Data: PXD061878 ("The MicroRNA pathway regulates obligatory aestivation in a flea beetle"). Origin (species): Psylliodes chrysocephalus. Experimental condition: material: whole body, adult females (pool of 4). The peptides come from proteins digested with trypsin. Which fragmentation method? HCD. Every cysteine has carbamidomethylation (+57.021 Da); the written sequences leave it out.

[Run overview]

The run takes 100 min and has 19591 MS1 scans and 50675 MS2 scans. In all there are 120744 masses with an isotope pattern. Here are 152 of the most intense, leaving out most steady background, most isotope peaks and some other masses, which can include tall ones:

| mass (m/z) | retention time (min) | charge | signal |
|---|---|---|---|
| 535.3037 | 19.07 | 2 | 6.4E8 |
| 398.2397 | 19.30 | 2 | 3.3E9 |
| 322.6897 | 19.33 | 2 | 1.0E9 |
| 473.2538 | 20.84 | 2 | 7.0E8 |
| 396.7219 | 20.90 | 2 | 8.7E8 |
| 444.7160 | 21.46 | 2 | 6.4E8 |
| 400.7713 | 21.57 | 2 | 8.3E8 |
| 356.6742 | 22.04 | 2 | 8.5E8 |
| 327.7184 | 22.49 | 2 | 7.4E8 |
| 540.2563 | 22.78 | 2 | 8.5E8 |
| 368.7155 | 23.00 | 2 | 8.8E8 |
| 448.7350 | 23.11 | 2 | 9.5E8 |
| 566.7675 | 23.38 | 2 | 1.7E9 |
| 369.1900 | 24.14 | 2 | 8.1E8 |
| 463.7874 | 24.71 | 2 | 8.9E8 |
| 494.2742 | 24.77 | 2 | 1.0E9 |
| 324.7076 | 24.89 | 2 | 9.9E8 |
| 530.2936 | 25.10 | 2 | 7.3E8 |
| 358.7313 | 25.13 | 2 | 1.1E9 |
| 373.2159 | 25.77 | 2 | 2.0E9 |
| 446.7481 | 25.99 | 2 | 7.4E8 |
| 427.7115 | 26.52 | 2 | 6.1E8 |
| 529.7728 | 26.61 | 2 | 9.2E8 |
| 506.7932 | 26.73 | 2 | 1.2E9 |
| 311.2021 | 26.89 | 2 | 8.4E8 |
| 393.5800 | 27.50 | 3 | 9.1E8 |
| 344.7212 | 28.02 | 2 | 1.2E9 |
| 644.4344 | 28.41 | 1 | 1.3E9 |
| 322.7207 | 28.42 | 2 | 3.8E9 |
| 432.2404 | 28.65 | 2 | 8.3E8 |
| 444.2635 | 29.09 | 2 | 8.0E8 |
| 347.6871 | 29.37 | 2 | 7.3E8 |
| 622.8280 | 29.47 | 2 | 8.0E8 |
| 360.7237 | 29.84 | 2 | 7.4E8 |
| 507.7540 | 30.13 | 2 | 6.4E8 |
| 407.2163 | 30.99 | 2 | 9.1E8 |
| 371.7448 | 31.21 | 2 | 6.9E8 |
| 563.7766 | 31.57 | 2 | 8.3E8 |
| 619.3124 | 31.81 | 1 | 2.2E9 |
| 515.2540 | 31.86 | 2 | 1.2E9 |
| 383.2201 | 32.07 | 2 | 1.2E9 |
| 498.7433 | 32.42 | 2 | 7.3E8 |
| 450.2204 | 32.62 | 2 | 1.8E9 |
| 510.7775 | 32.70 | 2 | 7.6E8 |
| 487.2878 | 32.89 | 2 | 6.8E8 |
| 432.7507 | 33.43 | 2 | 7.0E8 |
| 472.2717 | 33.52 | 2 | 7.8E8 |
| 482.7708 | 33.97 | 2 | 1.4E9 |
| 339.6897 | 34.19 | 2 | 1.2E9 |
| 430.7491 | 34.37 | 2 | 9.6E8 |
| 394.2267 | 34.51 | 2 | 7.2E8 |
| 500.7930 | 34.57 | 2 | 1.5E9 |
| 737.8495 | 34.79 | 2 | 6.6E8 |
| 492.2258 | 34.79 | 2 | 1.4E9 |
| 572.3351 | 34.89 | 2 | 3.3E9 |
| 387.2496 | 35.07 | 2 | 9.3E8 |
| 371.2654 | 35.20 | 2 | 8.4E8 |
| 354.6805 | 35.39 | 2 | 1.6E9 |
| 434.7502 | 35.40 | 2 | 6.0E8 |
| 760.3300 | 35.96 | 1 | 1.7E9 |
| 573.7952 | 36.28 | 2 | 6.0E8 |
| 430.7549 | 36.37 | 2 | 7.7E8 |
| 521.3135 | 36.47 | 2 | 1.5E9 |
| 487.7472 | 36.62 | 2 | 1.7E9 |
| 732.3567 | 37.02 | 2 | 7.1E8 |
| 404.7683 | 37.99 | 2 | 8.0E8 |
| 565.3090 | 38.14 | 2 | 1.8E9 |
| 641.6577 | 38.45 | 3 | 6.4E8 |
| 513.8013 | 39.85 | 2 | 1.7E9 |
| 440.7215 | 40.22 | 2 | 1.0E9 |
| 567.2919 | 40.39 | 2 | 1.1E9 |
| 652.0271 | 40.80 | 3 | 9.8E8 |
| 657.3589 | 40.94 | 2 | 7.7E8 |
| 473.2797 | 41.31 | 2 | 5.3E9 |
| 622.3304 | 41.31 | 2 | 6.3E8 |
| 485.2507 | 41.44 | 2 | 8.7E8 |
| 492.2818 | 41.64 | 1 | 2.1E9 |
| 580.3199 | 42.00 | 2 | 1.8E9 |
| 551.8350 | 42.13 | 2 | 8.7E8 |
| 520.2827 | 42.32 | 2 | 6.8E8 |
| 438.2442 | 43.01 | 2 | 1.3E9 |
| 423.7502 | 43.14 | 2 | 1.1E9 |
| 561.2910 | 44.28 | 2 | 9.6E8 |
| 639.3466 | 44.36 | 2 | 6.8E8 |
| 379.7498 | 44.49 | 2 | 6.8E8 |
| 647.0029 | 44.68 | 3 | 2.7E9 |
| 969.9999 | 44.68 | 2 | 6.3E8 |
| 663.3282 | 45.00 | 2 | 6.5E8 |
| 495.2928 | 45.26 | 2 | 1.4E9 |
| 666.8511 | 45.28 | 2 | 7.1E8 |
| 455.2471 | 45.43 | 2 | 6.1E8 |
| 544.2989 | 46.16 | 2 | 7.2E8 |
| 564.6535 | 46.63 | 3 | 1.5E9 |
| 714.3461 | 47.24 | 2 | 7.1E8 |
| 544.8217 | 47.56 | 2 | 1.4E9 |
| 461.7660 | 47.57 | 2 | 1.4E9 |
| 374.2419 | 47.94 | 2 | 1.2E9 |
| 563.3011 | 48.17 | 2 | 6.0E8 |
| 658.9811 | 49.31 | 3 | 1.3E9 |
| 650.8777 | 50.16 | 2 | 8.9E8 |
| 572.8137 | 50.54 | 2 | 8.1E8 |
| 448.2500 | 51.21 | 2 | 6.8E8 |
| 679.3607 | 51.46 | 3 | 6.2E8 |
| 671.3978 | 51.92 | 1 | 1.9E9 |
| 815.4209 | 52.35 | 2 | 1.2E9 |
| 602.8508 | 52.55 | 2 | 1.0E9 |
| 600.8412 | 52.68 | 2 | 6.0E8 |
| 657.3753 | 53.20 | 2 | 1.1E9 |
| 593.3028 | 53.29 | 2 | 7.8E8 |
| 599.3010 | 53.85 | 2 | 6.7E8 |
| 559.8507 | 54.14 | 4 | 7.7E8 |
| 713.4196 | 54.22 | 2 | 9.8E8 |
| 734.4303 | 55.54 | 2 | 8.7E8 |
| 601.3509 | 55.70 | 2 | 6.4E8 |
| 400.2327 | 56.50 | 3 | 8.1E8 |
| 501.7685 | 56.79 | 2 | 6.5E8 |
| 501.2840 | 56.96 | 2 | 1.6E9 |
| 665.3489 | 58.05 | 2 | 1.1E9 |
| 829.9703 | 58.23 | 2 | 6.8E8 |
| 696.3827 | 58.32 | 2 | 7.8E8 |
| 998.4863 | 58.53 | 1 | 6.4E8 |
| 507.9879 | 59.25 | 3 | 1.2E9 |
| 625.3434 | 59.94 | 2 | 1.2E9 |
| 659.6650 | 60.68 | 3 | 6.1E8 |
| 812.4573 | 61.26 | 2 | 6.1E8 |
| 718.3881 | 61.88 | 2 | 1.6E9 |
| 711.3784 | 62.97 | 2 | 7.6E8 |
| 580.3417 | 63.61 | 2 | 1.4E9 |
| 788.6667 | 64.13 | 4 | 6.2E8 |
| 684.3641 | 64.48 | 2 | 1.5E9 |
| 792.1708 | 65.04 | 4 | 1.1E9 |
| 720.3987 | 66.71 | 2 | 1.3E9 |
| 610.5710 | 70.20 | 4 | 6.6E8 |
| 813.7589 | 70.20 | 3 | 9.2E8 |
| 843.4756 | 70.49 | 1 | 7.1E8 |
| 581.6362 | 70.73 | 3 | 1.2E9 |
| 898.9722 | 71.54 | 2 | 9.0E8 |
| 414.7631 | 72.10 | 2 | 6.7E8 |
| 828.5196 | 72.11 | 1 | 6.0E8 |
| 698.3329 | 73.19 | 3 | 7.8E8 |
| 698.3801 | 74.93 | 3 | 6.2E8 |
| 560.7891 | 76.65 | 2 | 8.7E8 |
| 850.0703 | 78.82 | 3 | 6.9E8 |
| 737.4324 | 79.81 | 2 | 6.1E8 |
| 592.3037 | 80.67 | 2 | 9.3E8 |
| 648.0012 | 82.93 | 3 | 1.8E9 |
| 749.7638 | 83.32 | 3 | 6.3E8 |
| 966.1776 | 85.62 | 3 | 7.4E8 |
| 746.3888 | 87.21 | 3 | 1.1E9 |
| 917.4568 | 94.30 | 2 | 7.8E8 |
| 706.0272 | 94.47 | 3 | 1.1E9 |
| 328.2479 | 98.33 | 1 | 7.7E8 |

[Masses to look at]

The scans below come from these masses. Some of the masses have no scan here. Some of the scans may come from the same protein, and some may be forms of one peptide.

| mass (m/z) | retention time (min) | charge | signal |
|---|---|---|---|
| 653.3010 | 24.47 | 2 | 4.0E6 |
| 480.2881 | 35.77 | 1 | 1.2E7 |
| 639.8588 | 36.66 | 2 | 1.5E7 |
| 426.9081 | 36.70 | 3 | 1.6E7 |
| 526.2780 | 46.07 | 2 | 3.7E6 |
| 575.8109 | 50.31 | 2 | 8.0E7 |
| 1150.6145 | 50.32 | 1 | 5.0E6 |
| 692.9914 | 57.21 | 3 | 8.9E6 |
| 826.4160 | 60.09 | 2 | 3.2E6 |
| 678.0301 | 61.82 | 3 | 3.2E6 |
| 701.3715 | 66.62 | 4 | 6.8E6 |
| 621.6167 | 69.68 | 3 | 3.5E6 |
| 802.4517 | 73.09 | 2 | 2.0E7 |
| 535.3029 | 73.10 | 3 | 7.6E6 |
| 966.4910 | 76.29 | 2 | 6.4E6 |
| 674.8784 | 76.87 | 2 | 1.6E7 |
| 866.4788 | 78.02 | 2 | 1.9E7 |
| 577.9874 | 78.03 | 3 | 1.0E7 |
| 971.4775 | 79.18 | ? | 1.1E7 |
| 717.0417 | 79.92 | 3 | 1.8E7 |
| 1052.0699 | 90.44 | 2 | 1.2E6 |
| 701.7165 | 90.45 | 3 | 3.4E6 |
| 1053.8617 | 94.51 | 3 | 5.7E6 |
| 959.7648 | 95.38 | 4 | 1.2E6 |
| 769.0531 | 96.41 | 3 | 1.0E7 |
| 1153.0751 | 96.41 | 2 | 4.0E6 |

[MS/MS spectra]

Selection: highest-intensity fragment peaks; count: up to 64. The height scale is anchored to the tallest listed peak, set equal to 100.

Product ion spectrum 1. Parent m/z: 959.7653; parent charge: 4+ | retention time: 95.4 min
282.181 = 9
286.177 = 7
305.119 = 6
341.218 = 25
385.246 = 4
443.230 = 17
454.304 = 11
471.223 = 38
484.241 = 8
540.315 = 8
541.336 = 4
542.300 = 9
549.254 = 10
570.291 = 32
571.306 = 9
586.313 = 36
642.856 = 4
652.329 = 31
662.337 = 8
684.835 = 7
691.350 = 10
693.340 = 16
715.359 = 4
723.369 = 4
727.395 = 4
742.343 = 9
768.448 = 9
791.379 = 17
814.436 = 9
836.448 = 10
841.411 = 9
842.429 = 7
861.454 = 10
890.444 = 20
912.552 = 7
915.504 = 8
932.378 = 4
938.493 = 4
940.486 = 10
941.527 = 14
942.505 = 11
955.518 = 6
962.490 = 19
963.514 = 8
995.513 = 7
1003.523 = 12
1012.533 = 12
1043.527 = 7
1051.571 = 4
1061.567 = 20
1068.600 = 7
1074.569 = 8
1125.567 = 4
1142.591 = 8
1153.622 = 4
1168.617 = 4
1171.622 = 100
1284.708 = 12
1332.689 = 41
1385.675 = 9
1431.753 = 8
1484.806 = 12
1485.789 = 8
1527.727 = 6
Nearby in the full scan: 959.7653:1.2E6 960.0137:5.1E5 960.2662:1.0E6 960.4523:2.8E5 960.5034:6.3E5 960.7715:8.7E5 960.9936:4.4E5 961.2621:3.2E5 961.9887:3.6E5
Interpretation: LNIISNLDCVNEVIGIQQLSQSLLPAIVELAEDSK (fairly high)
Source protein: Protein phosphatase PP2A regulatory subunit A (PSYICH_LOCUS15437, A0A9P0D5U4)
Assigned peaks: int(LPA) at 282.181; b3 at 341.218; b4 at 454.304; b5 at 541.336; y5 at 549.254; y11++ at 586.313; y12++ at 642.856; y6 at 662.337; y7 at 791.379; y8 at 890.444; parent-NH3++++ at 955.518; y9 at 1003.523; b9 at 1043.527; y10 at 1074.569; b10-NH3 at 1125.567; b10 at 1142.591; y11-H2O at 1153.622; y11 at 1171.622; y12 at 1284.708; b12 at 1385.675; y14 at 1484.806

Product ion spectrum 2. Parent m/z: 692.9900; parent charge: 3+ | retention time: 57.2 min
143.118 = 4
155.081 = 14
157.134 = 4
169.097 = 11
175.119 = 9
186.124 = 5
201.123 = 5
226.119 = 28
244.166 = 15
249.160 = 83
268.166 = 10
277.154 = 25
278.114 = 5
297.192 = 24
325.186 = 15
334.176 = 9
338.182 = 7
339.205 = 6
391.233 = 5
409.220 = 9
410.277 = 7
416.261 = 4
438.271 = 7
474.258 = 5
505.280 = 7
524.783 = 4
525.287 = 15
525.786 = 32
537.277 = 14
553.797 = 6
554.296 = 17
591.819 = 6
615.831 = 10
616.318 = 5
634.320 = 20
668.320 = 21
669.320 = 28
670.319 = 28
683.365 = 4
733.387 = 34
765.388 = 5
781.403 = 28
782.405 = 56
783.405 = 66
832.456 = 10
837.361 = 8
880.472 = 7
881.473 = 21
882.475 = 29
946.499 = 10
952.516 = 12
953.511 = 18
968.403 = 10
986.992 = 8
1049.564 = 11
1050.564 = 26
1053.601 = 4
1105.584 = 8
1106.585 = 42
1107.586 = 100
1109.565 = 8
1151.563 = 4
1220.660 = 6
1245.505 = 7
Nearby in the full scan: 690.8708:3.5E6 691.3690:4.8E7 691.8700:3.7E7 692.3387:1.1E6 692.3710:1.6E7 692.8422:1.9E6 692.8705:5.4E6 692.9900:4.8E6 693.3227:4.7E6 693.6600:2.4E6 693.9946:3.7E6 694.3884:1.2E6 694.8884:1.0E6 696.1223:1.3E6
Interpretation: SKEFSEEMYNVVENFPK (fairly high)
Source protein: Terpene synthase (tps1, A0A140AZ65)
Assigned peaks: y2 at 244.166; y3 at 391.233; y4 at 505.280; y5 at 634.320; y6 at 733.387; y7 at 832.456; b7 at 837.361; y8 at 946.499; b8 at 968.403; y9 at 1109.565; b10 at 1245.505

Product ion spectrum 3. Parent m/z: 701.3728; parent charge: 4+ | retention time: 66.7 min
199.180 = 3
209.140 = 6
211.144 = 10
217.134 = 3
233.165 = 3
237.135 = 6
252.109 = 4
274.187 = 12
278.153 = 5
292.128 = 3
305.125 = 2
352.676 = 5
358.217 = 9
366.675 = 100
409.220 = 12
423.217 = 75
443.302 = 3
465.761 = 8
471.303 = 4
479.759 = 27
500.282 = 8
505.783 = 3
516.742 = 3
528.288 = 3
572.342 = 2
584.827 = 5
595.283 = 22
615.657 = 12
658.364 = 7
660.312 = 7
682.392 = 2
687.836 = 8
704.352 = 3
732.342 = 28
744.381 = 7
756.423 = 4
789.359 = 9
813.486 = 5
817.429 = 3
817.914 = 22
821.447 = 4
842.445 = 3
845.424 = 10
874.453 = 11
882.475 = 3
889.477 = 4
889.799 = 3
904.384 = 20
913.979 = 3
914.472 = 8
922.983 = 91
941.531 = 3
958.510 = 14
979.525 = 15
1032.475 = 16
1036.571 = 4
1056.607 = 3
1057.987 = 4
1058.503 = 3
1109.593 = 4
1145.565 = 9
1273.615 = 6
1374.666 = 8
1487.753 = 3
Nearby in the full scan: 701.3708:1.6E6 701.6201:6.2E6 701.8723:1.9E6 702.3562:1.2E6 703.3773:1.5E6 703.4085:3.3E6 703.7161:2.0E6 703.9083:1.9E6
Interpretation: HNTIEHLLPLFLTQLKDECPEVR (high)
Source protein: Protein phosphatase PP2A regulatory subunit A (PSYICH_LOCUS15437, A0A9P0D5U4)
Assigned peaks: int(LP) at 211.144; b2 at 252.109; y2 at 274.187; b6++ at 366.675; b7++ at 423.217; b8++ at 479.759; y4 at 500.282; y8++ at 516.742; b9++ at 528.288; int(PLFLT) at 572.342; b10++ at 584.827; b5 at 595.283; y15+++ at 615.657; b11++ at 658.364; y5 at 660.312; y11++ at 687.836; a6 at 704.352; b6 at 732.342; y12++ at 744.381; b13-H2O++ at 756.423; y6 at 789.359; a7 at 817.429; y13++ at 817.914; b7 at 845.424; y14++ at 874.453; y7 at 904.384; y15-H2O++ at 913.979; y15-NH3++ at 914.472; y15++ at 922.983; b16-NH3++ at 941.531; b8 at 958.510; y16++ at 979.525; y8 at 1032.475; y9 at 1145.565; y10 at 1273.615; y11 at 1374.666; y12 at 1487.753

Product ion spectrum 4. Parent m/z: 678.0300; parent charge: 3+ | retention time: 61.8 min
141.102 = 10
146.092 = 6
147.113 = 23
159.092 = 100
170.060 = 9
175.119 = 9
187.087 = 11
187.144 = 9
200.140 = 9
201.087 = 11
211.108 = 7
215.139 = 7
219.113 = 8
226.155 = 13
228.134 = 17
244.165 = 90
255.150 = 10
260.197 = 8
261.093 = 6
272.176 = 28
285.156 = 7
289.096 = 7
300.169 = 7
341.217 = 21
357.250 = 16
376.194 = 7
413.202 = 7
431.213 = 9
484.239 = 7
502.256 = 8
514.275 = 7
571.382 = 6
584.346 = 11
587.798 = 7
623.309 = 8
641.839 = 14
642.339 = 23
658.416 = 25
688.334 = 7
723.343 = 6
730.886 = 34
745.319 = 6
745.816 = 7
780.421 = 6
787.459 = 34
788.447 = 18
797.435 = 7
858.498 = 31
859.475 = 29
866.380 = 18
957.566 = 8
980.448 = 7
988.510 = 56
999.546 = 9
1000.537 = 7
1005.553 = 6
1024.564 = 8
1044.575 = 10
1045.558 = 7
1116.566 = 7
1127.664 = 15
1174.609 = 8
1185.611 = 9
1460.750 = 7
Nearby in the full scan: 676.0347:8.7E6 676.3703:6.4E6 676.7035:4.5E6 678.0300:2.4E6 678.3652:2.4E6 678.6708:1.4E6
Interpretation: KLVDQFGAEWAESTIIPK (high)
Source protein: Protein phosphatase PP2A regulatory subunit A (PSYICH_LOCUS15437, A0A9P0D5U4)
Assigned peaks: y1 at 147.113; imm. W at 159.092; int(TI-CO) at 187.144; int(AE) at 201.087; int(TI) at 215.139; y2-H2O at 226.155; y2 at 244.165; y3 at 357.250; int(ESTI) at 431.213; y9-NH3++ at 514.275; y5 at 571.382; b5 at 584.346; b10++ at 587.798; b11++ at 623.309; y12-H2O++ at 642.339; y6 at 658.416; y7 at 787.459; y8 at 858.498; b8 at 859.475; b9 at 988.510; y9 at 1044.575

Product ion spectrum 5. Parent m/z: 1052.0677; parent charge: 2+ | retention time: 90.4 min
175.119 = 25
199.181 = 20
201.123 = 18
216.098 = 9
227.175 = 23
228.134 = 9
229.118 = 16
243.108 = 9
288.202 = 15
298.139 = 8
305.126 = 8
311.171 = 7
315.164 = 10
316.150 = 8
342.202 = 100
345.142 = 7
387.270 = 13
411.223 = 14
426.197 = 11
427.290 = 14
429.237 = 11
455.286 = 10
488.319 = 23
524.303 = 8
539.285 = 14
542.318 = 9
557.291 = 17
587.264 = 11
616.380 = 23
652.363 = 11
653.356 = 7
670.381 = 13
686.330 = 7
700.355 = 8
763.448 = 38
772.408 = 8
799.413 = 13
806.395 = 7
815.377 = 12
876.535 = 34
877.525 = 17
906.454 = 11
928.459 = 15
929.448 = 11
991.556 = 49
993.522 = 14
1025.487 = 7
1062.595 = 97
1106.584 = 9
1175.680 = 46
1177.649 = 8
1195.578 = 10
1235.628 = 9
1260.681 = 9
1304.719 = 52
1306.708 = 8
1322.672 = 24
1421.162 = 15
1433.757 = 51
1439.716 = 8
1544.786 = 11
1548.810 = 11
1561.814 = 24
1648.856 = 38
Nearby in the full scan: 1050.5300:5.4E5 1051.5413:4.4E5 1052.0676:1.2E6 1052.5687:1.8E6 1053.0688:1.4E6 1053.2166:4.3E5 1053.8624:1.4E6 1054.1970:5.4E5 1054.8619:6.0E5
Interpretation: LLDLSQEEIADLFQTVIR (high)
Source protein: Nitrilase and fragile histidine triad fusion protein NitFhit (PSYICH_LOCUS6232, A0A9P0GDD2)
Assigned peaks: y1 at 175.119; a2 at 199.181; int(LS) at 201.123; int(SQ) at 216.098; b2 at 227.175; int(LD) at 229.118; y2 at 288.202; int(DLS-H2O) at 298.139; int(DLS) at 316.150; b3 at 342.202; int(SQE) at 345.142; y3 at 387.270; a4 at 427.290; int(LDLS) at 429.237; b4 at 455.286; y4 at 488.319; b5-H2O at 524.303; b5 at 542.318; y5 at 616.380; b6-H2O at 652.363; b6-NH3 at 653.356; b6 at 670.381; y6 at 763.448; y13-H2O++ at 772.408; b7 at 799.413; y7 at 876.535; b8 at 928.459; y8 at 991.556; y9 at 1062.595; y10 at 1175.680; y11 at 1304.719; b12-H2O at 1322.672; y12 at 1433.757; y13-NH3 at 1544.786; y13 at 1561.814; y14 at 1648.856

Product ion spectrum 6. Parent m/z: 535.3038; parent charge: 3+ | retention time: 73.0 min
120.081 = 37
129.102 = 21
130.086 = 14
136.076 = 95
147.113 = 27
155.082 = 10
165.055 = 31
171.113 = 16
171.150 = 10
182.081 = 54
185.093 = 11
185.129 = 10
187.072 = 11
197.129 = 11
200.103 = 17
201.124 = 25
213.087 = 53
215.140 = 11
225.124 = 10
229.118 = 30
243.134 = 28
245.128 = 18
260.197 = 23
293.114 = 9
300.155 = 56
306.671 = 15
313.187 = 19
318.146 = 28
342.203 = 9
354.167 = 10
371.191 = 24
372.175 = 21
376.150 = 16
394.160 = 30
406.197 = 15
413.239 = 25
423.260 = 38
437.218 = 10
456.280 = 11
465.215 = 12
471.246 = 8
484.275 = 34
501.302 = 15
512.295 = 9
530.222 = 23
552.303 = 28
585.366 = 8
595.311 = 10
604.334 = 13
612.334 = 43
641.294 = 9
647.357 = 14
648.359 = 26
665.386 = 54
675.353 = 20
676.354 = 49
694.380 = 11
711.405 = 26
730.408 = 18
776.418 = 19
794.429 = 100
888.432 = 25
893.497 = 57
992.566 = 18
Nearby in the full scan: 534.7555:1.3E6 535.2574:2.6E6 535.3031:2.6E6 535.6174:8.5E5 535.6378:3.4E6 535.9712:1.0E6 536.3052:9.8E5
Interpretation: LGELAQVVELEYLK (high)
Source protein: Protein phosphatase PP2A regulatory subunit A (PSYICH_LOCUS15437, A0A9P0D5U4)
Assigned peaks: y1-H2O at 129.102; y1-NH3 at 130.086; imm. Y at 136.076; y1 at 147.113; b2 at 171.113; int(LA) at 185.129; int(GE) at 187.072; int(AQ) at 200.103; int(VE-CO) at 201.124; int(EL-CO) at 215.140; int(EL-H2O) at 225.124; int(VE) at 229.118; int(EL) at 243.134; y2 at 260.197; int(EY) at 293.114; b3 at 300.155; int(LAQ) at 313.187; int(VEL) at 342.203; int(ELE-H2O) at 354.167; int(GELA) at 371.191; int(ELE) at 372.175; int(LEY) at 406.197; b4 at 413.239; y3 at 423.260; a5 at 456.280; int(VELE) at 471.246; b5 at 484.275; y4 at 552.303; b6-NH3 at 595.311; b6 at 612.334; y5-NH3 at 648.359; y5 at 665.386; b7-NH3 at 694.380; b7 at 711.405; y6-H2O at 776.418; y6 at 794.429; y7 at 893.497; y8 at 992.566

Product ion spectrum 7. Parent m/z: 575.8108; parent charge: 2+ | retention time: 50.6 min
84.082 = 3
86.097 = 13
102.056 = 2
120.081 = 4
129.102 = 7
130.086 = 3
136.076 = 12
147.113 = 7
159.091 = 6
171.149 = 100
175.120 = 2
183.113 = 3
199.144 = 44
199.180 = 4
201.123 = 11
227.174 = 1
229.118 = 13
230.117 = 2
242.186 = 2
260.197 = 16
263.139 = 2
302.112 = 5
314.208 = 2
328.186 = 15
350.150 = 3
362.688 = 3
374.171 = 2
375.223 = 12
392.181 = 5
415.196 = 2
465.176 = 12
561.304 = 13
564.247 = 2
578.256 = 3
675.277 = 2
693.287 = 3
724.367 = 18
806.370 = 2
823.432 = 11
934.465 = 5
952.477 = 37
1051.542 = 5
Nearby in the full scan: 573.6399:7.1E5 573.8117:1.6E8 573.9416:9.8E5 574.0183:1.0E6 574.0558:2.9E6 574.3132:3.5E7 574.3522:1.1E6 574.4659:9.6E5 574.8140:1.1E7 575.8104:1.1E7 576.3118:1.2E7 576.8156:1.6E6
Interpretation: VVEVYWDLK (high)
Source protein: Terpene synthase (tps1, A0A140AZ65)
Assigned peaks: imm. K-NH3 at 84.082; imm. L/I at 86.097; imm. E at 102.056; y1-H2O at 129.102; y1-NH3 at 130.086; imm. Y at 136.076; y1 at 147.113; imm. W at 159.091; a2 at 171.149; b2 at 199.144; int(VE-CO) at 201.123; int(VE) at 229.118; y2-H2O at 242.186; y2 at 260.197; int(VY) at 263.139; int(WD) at 302.112; b3 at 328.186; int(YW) at 350.150; y5++ at 362.688; int(EVY-H2O) at 374.171; y3 at 375.223; int(EVY) at 392.181; int(WDL) at 415.196; int(YWD) at 465.176; y4 at 561.304; int(VYWD) at 564.247; int(EVYW) at 578.256; y5 at 724.367; y6 at 823.432; y7-H2O at 934.465; y7 at 952.477; y8 at 1051.542

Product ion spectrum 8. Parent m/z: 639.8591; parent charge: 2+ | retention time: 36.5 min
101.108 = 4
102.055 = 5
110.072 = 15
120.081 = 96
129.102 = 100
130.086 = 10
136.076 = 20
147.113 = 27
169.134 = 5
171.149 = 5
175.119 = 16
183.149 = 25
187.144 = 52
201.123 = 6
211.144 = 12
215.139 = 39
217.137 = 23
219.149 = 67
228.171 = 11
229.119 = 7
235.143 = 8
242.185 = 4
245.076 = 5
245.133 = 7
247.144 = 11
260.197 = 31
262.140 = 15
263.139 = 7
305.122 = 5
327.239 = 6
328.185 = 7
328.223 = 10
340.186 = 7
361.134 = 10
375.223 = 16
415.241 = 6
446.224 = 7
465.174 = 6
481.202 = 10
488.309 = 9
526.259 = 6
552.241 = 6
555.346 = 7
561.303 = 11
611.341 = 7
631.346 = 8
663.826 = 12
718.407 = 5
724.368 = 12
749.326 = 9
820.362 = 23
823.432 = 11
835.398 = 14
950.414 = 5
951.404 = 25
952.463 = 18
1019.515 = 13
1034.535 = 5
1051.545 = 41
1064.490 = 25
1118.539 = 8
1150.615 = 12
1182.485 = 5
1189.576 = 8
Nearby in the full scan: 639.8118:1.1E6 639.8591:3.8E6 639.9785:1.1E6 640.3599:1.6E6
Against scan 7, the neutral mass is about 128.10 Da heavier. Shared peaks include scan 7's y1, y2, y3, y4, y5, y6 and y8. Shifted by that mass: scan 7's b2 to 327.239 (b3 here).
Interpretation: KVVEVYWDLK (high)
Source protein: Terpene synthase (tps1, A0A140AZ65)
Assigned peaks: a1 at 101.108; imm. E at 102.055; y1-H2O at 129.102; y1-NH3 at 130.086; imm. Y at 136.076; y1 at 147.113; b2-NH3 at 211.144; b2 at 228.171; y2-H2O at 242.185; y2 at 260.197; b3 at 327.239; int(VVE) at 328.185; y3 at 375.223; int(YWD) at 465.174; b5 at 555.346; y4 at 561.303; parent-NH3++ at 631.346; b6 at 718.407; y5 at 724.368; y6 at 823.432; b8 at 1019.515; y8 at 1051.545; y9 at 1150.615

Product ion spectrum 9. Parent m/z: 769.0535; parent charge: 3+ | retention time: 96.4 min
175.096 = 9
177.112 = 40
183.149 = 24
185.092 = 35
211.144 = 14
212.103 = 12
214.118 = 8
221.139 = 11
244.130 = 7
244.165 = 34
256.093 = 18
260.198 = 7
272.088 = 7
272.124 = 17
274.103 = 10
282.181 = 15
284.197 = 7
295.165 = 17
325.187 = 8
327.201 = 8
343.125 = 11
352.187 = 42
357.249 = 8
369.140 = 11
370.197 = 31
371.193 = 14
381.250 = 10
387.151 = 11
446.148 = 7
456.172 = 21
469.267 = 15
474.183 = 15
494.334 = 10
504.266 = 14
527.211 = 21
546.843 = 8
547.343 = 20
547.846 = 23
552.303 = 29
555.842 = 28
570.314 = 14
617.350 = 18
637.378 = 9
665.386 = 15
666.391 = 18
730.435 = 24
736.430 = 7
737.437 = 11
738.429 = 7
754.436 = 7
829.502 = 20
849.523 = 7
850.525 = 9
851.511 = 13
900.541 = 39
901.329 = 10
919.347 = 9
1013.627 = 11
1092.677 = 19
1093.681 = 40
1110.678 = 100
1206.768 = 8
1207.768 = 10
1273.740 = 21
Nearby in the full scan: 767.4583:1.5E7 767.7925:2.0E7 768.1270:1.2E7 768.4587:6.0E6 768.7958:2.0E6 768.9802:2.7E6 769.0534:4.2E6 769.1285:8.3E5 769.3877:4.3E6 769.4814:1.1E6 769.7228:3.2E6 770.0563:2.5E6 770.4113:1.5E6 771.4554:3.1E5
Interpretation: [Acetyl]-AASDSAGDDSLYPIAVLIDELK (high)
Source protein: Protein phosphatase PP2A regulatory subunit A (PSYICH_LOCUS15437, A0A9P0D5U4)
Assigned peaks: int(PI-CO) at 183.149; b2 at 185.092; int(PI) at 211.144; a3 at 244.130; int(ASD-H2O) at 256.093; y2 at 260.198; b3 at 272.124; int(ASD) at 274.103; int(PIA) at 282.181; int(IAV) at 284.197; b4-H2O at 369.140; int(PIAV) at 381.250; b4 at 387.151; b5-H2O at 456.172; b5 at 474.183; int(PIAVL) at 494.334; y4 at 504.266; b6-H2O at 527.211; y10++ at 555.842; y5 at 617.350; y11++ at 637.378; y6 at 730.435; y13++ at 737.437; y7 at 829.502; y8 at 900.541; y9 at 1013.627; y10 at 1110.678; y11 at 1273.740

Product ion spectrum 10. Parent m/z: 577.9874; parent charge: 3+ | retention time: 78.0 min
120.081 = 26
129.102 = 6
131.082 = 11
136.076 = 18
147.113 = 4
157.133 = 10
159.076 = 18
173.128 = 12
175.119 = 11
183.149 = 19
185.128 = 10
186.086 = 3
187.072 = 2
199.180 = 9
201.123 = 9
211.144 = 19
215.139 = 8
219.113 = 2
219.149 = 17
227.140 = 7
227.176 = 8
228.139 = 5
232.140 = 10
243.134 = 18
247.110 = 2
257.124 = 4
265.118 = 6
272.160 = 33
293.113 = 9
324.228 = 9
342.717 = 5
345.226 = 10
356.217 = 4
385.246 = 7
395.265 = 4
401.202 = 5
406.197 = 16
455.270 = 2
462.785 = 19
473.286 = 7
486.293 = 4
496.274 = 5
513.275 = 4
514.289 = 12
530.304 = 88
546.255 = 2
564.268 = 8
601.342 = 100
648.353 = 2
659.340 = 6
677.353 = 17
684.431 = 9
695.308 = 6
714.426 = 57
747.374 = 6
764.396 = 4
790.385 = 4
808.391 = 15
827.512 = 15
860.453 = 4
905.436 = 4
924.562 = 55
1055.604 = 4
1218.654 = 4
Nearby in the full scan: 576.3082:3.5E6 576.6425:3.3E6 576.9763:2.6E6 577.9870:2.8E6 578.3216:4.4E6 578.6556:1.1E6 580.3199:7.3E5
Interpretation: SAIIEYMPLLAGQLGR (high)
Source protein: Protein phosphatase PP2A regulatory subunit A (PSYICH_LOCUS15437, A0A9P0D5U4)
Assigned peaks: a2 at 131.082; imm. Y at 136.076; int(AI-CO) at 157.133; b2 at 159.076; y1 at 175.119; int(PL-CO) at 183.149; int(AI) at 185.128; int(GQ) at 186.086; int(II-CO) at 199.180; int(PL) at 211.144; int(IE-CO) at 215.139; int(II) at 227.176; y2 at 232.140; int(IE) at 243.134; int(AGQ) at 257.124; int(EY-CO) at 265.118; b3 at 272.160; int(EY) at 293.113; int(PLL) at 324.228; y3 at 345.226; int(IIE) at 356.217; b4 at 385.246; int(PLLA) at 395.265; int(IEY) at 406.197; y4-H2O at 455.270; y9++ at 462.785; y4 at 473.286; a5 at 486.293; b5-H2O at 496.274; y5-NH3 at 513.275; b5 at 514.289; y5 at 530.304; y6 at 601.342; b6-H2O at 659.340; b6 at 677.353; y7 at 714.426; b7-H2O at 790.385; b7 at 808.391; y8 at 827.512; b8 at 905.436; y9 at 924.562; y10 at 1055.604

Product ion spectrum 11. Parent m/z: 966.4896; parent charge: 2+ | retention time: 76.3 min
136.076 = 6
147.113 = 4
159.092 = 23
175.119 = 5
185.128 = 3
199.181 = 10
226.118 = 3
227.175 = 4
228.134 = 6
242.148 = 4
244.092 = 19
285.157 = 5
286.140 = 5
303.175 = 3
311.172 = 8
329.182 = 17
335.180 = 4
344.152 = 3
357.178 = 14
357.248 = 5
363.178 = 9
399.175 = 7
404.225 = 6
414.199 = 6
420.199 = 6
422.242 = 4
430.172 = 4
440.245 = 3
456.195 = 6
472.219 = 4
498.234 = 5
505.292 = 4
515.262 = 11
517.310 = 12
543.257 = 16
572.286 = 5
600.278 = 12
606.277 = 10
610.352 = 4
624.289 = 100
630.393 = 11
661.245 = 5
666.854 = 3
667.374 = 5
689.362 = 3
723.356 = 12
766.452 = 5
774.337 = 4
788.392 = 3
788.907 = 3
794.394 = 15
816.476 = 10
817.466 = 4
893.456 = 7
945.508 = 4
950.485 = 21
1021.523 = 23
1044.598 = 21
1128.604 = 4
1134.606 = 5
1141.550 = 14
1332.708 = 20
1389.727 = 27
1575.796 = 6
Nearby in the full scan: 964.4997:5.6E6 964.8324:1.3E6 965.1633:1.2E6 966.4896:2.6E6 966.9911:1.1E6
Interpretation: ADGLWGPTLAGVAVPAGHGW (high)
Source protein: Uncharacterized protein (PSYICH_LOCUS8536, A0A9P0GAJ5)
Assigned peaks: imm. W at 159.092; int(LA) at 185.128; int(PAG) at 226.118; int(AGV) at 228.134; int(LAG) at 242.148; b3 at 244.092; int(DGL) at 286.140; a4 at 329.182; b4 at 357.178; int(PAGH) at 363.178; y3 at 399.175; int(PAGHG) at 420.199; y4 at 456.195; int(DGLW) at 472.219; a5 at 515.262; b5 at 543.257; a6 at 572.286; b6 at 600.278; y6 at 624.289; y14++ at 666.854; y7 at 723.356; y8 at 794.394; y9 at 893.456; y10 at 950.485; y11 at 1021.523; y12 at 1134.606; y14 at 1332.708; y15 at 1389.727; y16 at 1575.796

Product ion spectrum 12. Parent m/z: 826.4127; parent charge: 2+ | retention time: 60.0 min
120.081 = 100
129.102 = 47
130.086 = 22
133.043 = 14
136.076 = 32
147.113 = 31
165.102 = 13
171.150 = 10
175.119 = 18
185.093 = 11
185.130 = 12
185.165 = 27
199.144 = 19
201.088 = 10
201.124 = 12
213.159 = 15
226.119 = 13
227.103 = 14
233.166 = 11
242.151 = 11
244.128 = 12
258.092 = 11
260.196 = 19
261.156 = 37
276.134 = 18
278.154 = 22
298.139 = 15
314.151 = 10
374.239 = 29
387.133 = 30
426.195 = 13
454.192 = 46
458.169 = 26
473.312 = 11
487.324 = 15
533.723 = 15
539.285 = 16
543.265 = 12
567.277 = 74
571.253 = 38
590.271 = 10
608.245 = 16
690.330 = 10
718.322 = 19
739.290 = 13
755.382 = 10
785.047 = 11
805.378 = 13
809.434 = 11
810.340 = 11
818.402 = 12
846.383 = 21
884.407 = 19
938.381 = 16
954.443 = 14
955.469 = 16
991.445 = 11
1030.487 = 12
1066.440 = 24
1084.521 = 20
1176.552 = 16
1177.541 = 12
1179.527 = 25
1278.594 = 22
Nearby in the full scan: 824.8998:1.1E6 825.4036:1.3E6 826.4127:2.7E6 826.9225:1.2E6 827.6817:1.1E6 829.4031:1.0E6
Interpretation: [Gln->pyro-Glu]-QPFHDMAQQLVLNK (fairly high)
Source protein: Terpene synthase (tps1, A0A140AZ65)
Assigned peaks: imm. F at 120.081; y1-H2O at 129.102; y1-NH3 at 130.086; y1 at 147.113; y2-NH3 at 244.128; y2 at 261.156; y3 at 374.239; y4 at 473.312; b9++ at 533.723; b10++ at 590.271; b5 at 608.245; b6 at 739.290; b8 at 938.381; b9 at 1066.440; b10 at 1179.527; b11 at 1278.594

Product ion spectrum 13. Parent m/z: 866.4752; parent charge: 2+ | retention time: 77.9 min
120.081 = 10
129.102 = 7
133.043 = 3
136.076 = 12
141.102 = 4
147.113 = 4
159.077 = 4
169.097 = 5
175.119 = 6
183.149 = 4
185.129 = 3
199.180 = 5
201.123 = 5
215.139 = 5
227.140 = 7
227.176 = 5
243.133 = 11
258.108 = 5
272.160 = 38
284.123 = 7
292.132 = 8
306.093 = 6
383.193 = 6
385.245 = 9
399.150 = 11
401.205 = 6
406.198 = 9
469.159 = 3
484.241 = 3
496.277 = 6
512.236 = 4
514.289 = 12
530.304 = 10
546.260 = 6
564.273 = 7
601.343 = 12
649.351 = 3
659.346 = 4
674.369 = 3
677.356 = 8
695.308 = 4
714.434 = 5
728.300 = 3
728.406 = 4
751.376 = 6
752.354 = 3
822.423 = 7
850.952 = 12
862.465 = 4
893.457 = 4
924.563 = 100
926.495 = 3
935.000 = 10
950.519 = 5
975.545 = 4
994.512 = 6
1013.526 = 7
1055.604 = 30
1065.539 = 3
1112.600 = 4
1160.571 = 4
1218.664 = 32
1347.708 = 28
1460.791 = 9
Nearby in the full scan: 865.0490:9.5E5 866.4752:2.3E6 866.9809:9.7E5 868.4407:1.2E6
The same neutral mass as scan 10, at another charge and at about the same time. Recurring here: that scan's b5, b6, y1, y5, y6, y7, y9 and y10.
Interpretation: SAIIEYMPLLAGQLGR (high)
Source protein: Protein phosphatase PP2A regulatory subunit A (PSYICH_LOCUS15437, A0A9P0D5U4)
Assigned peaks: imm. Y at 136.076; b2 at 159.077; y1 at 175.119; int(AI) at 185.129; int(II-CO) at 199.180; int(IE-CO) at 215.139; int(II) at 227.176; int(IE) at 243.133; b3 at 272.160; b4 at 385.245; int(IEY) at 406.198; b5-H2O at 496.277; b5 at 514.289; y5 at 530.304; y6 at 601.343; b6-H2O at 659.346; b6 at 677.356; y7 at 714.434; y9 at 924.563; y10 at 1055.604; y11 at 1218.664; y12 at 1347.708; y13 at 1460.791

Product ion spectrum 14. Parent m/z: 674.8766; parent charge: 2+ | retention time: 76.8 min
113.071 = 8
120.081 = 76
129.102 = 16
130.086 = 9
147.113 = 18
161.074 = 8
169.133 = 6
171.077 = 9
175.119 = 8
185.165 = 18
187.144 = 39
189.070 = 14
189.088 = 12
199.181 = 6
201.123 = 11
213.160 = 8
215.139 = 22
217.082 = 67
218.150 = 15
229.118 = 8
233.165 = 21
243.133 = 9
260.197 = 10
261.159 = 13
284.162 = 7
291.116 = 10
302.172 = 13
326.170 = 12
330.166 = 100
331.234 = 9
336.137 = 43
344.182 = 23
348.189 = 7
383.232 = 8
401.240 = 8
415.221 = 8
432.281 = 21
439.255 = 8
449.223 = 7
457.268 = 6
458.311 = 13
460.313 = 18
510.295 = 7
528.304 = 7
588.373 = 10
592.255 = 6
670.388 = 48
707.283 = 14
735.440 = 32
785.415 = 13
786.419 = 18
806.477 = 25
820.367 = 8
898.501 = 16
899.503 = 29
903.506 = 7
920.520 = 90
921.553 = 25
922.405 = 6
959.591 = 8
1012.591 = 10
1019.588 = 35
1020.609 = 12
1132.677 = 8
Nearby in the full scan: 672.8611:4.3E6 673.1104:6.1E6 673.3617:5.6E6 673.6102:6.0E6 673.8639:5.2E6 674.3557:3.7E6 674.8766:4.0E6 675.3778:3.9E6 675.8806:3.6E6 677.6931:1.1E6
Interpretation: TDLVNAFQSLLK (high)
Source protein: Protein phosphatase PP2A regulatory subunit A (PSYICH_LOCUS15437, A0A9P0D5U4)
Assigned peaks: imm. F at 120.081; y1-H2O at 129.102; y1-NH3 at 130.086; y1 at 147.113; int(LV-CO) at 185.165; a2 at 189.088; int(SL) at 201.123; int(LV) at 213.160; b2 at 217.082; int(DL) at 229.118; y2 at 260.197; a3 at 302.172; b3 at 330.166; y4 at 460.313; y9++ at 510.295; y5 at 588.373; y6 at 735.440; y7 at 806.477; y8 at 920.520; y9 at 1019.588; y10 at 1132.677

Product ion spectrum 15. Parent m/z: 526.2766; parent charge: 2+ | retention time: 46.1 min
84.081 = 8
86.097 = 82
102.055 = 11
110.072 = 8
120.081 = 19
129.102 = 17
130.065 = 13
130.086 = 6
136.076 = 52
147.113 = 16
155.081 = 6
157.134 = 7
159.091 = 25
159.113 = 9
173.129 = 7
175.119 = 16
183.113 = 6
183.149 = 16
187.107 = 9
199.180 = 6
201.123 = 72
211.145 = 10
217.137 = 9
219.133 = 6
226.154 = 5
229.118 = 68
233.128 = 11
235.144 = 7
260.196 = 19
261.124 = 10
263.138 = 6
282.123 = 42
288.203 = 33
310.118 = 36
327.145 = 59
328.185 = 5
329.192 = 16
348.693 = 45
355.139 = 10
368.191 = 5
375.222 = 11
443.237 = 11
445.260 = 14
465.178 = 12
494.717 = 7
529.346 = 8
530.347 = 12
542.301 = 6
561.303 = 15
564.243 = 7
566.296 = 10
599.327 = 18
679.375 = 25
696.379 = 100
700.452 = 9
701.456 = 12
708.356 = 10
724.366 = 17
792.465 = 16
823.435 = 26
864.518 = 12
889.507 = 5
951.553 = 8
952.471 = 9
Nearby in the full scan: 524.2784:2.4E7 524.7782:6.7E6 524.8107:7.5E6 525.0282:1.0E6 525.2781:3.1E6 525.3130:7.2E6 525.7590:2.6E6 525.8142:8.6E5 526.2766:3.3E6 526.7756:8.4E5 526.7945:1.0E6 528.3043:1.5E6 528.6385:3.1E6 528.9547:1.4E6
Against scan 7, the neutral mass is about 99.07 Da lighter. The peaks in common include that scan's y1, y2, y3, y4, y5, y6 and y7. Moved by the same mass: scan 7's b3 to 229.118 (b2 here).
Interpretation: VEVYWDLK (high)
Source protein: Terpene synthase (tps1, A0A140AZ65)
Assigned peaks: imm. K-NH3 at 84.081; imm. L/I at 86.097; imm. E at 102.055; y1-H2O at 129.102; y1-NH3 at 130.086; imm. Y at 136.076; y1 at 147.113; imm. W at 159.091; a2 at 201.123; b2 at 229.118; y2 at 260.196; b3 at 328.185; y3 at 375.222; int(YWD) at 465.178; y4 at 561.303; int(VYWD) at 564.243; y5 at 724.366; y6 at 823.435; y7 at 952.471

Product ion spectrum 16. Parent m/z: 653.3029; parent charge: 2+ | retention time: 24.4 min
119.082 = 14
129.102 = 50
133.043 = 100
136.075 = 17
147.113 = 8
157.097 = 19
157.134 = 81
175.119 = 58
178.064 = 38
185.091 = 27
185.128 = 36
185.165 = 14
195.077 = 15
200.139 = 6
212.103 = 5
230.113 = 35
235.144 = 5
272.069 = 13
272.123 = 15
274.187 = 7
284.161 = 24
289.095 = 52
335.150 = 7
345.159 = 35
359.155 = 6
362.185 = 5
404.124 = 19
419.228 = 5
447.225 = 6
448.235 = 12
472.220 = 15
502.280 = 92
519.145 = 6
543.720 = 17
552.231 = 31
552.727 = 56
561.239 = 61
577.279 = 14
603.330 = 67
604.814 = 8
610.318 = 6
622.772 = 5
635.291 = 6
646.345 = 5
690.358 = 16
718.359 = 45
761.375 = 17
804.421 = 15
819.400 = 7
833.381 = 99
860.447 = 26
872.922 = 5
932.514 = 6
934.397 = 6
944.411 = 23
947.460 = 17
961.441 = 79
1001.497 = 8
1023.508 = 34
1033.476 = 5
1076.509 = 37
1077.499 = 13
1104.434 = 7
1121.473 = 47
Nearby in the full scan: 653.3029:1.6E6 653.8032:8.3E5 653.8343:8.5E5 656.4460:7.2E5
Interpretation: ALCQDDTPMVR (high)
Source protein: Protein phosphatase PP2A regulatory subunit A (PSYICH_LOCUS15437, A0A9P0D5U4)
Assigned peaks: imm. C(cam) at 133.043; a2 at 157.134; y1 at 175.119; b2 at 185.128; y2 at 274.187; int(CQ) at 289.095; b3 at 345.159; int(CQD) at 404.124; y8-H2O++ at 472.220; y4 at 502.280; y9-H2O++ at 552.231; y9-NH3++ at 552.727; y9++ at 561.239; y5 at 603.330; y6 at 718.359; y7 at 833.381; y8-NH3 at 944.411; y8 at 961.441; y9 at 1121.473

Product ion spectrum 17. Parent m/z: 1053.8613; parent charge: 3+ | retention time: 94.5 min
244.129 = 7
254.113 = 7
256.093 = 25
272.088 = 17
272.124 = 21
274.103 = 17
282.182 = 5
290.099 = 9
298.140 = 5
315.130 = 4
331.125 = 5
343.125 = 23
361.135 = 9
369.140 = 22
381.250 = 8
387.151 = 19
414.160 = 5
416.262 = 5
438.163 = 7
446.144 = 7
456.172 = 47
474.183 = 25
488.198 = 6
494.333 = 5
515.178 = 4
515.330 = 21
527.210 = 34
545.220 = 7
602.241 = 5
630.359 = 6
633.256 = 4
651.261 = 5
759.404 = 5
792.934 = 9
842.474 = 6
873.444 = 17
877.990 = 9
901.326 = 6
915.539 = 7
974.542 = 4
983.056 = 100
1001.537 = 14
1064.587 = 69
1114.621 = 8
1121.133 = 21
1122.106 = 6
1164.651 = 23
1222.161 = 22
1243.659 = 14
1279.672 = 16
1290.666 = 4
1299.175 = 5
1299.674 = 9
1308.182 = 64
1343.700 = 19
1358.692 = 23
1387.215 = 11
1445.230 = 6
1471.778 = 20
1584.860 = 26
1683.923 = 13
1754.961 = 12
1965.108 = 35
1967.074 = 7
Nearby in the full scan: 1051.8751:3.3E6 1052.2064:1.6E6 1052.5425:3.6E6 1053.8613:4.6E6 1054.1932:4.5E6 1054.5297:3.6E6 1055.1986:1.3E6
Compared with scan 9, this peptide measures about 854.42 Da heavier. The peaks in common include that scan's b3, b4 and b5. Moved by the same mass: that scan's y2 to 1114.621 (y9 here), y4 to 1358.692 (y11 here), y5 to 1471.778 (y12 here), y6 to 1584.860 (y13 here), y7 to 1683.923 (y14 here).
Interpretation: [Acetyl]-AASDSAGDDSLYPIAVLIDELKNEDVQLR (high)
Source protein: Protein phosphatase PP2A regulatory subunit A (PSYICH_LOCUS15437, A0A9P0D5U4)
Assigned peaks: a3 at 244.129; b3-H2O at 254.113; int(ASD-H2O) at 256.093; int(SDS-H2O) at 272.088; b3 at 272.124; int(ASD) at 274.103; int(PIA) at 282.182; int(SDS) at 290.099; int(DSAG) at 331.125; int(ASDS) at 361.135; b4-H2O at 369.140; int(PIAV) at 381.250; b4 at 387.151; y3 at 416.262; b5-H2O at 456.172; b5 at 474.183; int(PIAVL) at 494.333; y4 at 515.330; b6-H2O at 527.210; b6 at 545.220; b7 at 602.241; y5 at 630.359; y6 at 759.404; y13++ at 792.934; y14++ at 842.474; y7 at 873.444; y15++ at 877.990; y17-NH3++ at 974.542; y17++ at 983.056; y8 at 1001.537; y18++ at 1064.587; y9 at 1114.621; y19++ at 1121.133; y20++ at 1164.651; y21++ at 1222.161; y10 at 1243.659; y22++ at 1279.672; y23-H2O++ at 1299.175; y23-NH3++ at 1299.674; y23++ at 1308.182; y24++ at 1343.700; y11 at 1358.692; y25++ at 1387.215; y12 at 1471.778; y13 at 1584.860; y14 at 1683.923; y15 at 1754.961; y17 at 1965.108

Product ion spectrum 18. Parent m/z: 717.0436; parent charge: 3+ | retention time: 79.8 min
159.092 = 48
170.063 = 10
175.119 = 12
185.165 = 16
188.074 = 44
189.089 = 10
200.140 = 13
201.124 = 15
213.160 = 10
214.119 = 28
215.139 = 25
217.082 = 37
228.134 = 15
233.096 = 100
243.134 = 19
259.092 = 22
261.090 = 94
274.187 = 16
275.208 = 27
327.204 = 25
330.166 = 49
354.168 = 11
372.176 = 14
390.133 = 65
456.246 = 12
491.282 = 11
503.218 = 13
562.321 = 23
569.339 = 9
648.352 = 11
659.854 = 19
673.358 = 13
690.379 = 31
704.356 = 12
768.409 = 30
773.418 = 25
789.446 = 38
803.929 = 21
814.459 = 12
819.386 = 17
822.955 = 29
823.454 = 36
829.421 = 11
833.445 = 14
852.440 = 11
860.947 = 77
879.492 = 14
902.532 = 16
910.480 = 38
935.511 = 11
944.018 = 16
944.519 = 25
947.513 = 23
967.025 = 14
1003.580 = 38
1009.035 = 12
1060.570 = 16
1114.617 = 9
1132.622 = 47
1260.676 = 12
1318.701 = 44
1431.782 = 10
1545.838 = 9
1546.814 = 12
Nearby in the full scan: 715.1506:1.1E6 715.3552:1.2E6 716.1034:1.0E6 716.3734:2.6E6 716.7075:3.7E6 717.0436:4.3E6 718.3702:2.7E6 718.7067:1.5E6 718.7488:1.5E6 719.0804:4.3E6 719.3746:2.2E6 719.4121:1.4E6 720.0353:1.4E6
Compared with scan 14, the neutral mass is about 800.37 Da heavier. The peaks in common include scan 14's b2 and b3. Shifted by that mass, divided by the ion's charge: scan 14's y2 to 1060.570 (y9 here), y4 to 1260.676 (y11 here), y9++ to 910.480 (y16++ here).
Interpretation: TDLVNAFQSLLKDTEAEVR (high)
Source protein: Protein phosphatase PP2A regulatory subunit A (PSYICH_LOCUS15437, A0A9P0D5U4)
Assigned peaks: y1 at 175.119; a2 at 189.089; b2 at 217.082; y2 at 274.187; int(LVN) at 327.204; b3 at 330.166; y6 at 704.356; y13++ at 768.409; y14++ at 803.929; y7 at 819.386; b15-H2O++ at 829.421; y15-NH3++ at 852.440; y15++ at 860.947; y16++ at 910.480; y17++ at 967.025; y9 at 1060.570; y11 at 1260.676; b14 at 1546.814

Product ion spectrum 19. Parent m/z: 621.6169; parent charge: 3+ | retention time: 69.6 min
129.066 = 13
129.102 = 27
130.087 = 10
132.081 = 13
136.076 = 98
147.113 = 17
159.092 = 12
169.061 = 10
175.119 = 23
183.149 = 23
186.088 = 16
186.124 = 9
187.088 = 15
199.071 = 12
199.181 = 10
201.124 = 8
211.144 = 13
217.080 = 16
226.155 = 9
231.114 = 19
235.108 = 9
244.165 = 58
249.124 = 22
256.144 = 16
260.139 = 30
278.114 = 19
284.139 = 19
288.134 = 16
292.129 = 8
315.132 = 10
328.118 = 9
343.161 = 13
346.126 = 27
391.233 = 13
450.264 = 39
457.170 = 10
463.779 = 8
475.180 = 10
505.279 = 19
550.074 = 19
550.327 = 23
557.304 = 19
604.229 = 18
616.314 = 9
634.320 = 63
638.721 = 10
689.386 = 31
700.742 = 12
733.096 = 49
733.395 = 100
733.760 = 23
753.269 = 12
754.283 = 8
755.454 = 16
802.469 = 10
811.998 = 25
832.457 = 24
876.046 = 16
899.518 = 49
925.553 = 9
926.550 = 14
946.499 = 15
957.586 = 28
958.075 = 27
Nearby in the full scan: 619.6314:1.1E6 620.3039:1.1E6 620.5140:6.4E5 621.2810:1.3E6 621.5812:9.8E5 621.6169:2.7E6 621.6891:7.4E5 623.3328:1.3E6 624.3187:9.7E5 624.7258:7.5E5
Interpretation: EFSEEMYNVVENFPK as its M+1 isotope (high)
Source protein: Terpene synthase (tps1, A0A140AZ65)
Assigned peaks: y1-H2O at 129.102; y1-NH3 at 130.087; imm. Y at 136.076; y1 at 147.113; y2-H2O at 226.155; y2 at 244.165; a2 at 249.124; int(VEN) at 343.161; int(SEE) at 346.126; y3 at 391.233; b4-H2O at 475.180; y4 at 505.279; b5-H2O at 604.229; y5-H2O at 616.314; y5 at 634.320; y6 at 733.395; b6 at 753.269; y7 at 832.457; y8 at 946.499

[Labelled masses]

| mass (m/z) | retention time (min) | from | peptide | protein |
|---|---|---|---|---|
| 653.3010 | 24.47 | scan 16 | ALCQDDTPMVR | Protein phosphatase PP2A regulatory subunit A (A0A9P0D5U4) |
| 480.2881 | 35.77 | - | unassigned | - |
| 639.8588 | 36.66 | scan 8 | KVVEVYWDLK | tps1 |
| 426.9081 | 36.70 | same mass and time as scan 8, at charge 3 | KVVEVYWDLK | tps1 |
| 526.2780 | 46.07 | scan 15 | VEVYWDLK | tps1 |
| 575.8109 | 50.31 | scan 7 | VVEVYWDLK | tps1 |
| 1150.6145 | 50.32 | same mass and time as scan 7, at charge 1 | VVEVYWDLK | tps1 |
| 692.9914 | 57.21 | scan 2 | SKEFSEEMYNVVENFPK | tps1 |
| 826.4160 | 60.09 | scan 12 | [Gln->pyro-Glu]-QPFHDMAQQLVLNK | tps1 |
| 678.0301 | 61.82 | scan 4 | KLVDQFGAEWAESTIIPK | Protein phosphatase PP2A regulatory subunit A (A0A9P0D5U4) |
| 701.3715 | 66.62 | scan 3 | HNTIEHLLPLFLTQLKDECPEVR | Protein phosphatase PP2A regulatory subunit A (A0A9P0D5U4) |
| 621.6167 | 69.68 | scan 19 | EFSEEMYNVVENFPK as its M+1 isotope | tps1 |
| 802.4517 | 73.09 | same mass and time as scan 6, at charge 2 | LGELAQVVELEYLK | Protein phosphatase PP2A regulatory subunit A (A0A9P0D5U4) |
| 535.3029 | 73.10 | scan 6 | LGELAQVVELEYLK | Protein phosphatase PP2A regulatory subunit A (A0A9P0D5U4) |
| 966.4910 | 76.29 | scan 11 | ADGLWGPTLAGVAVPAGHGW | Uncharacterized protein (A0A9P0GAJ5) |
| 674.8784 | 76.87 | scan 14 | TDLVNAFQSLLK | Protein phosphatase PP2A regulatory subunit A (A0A9P0D5U4) |
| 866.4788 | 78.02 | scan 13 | SAIIEYMPLLAGQLGR | Protein phosphatase PP2A regulatory subunit A (A0A9P0D5U4) |
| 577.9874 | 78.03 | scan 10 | SAIIEYMPLLAGQLGR | Protein phosphatase PP2A regulatory subunit A (A0A9P0D5U4) |
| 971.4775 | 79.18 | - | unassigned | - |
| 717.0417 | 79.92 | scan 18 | TDLVNAFQSLLKDTEAEVR | Protein phosphatase PP2A regulatory subunit A (A0A9P0D5U4) |
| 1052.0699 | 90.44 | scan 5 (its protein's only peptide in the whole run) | LLDLSQEEIADLFQTVIR | Nitrilase and fragile histidine triad fusion protein NitFhit (A0A9P0GDD2) (rests on one peptide) |
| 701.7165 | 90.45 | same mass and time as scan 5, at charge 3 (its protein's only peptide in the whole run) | LLDLSQEEIADLFQTVIR | Nitrilase and fragile histidine triad fusion protein NitFhit (A0A9P0GDD2) (rests on one peptide) |
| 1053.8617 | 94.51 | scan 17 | [Acetyl]-AASDSAGDDSLYPIAVLIDELKNEDVQLR | Protein phosphatase PP2A regulatory subunit A (A0A9P0D5U4) |
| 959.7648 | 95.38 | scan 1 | LNIISNLDCVNEVIGIQQLSQSLLPAIVELAEDSK | Protein phosphatase PP2A regulatory subunit A (A0A9P0D5U4) |
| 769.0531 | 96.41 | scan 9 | [Acetyl]-AASDSAGDDSLYPIAVLIDELK | Protein phosphatase PP2A regulatory subunit A (A0A9P0D5U4) |
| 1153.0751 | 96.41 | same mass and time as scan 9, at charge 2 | [Acetyl]-AASDSAGDDSLYPIAVLIDELK | Protein phosphatase PP2A regulatory subunit A (A0A9P0D5U4) |

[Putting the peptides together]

- Scans 1, 3, 4, 6, 9, 10, 13, 14, 16, 17 and 18: 10 peptides of Protein phosphatase PP2A regulatory subunit A (PSYICH_LOCUS15437, A0A9P0D5U4). These scans cover residues 2-30, 174-184, 191-204, 283-301, 361-418, 423-438 and 470-487 of its 599 residues.
- Scans 2, 7, 8, 12, 15 and 19: 6 peptides of Terpene synthase (tps1, A0A140AZ65). These scans cover residues 330-339, 348-364 and 369-382 of its 385 residues.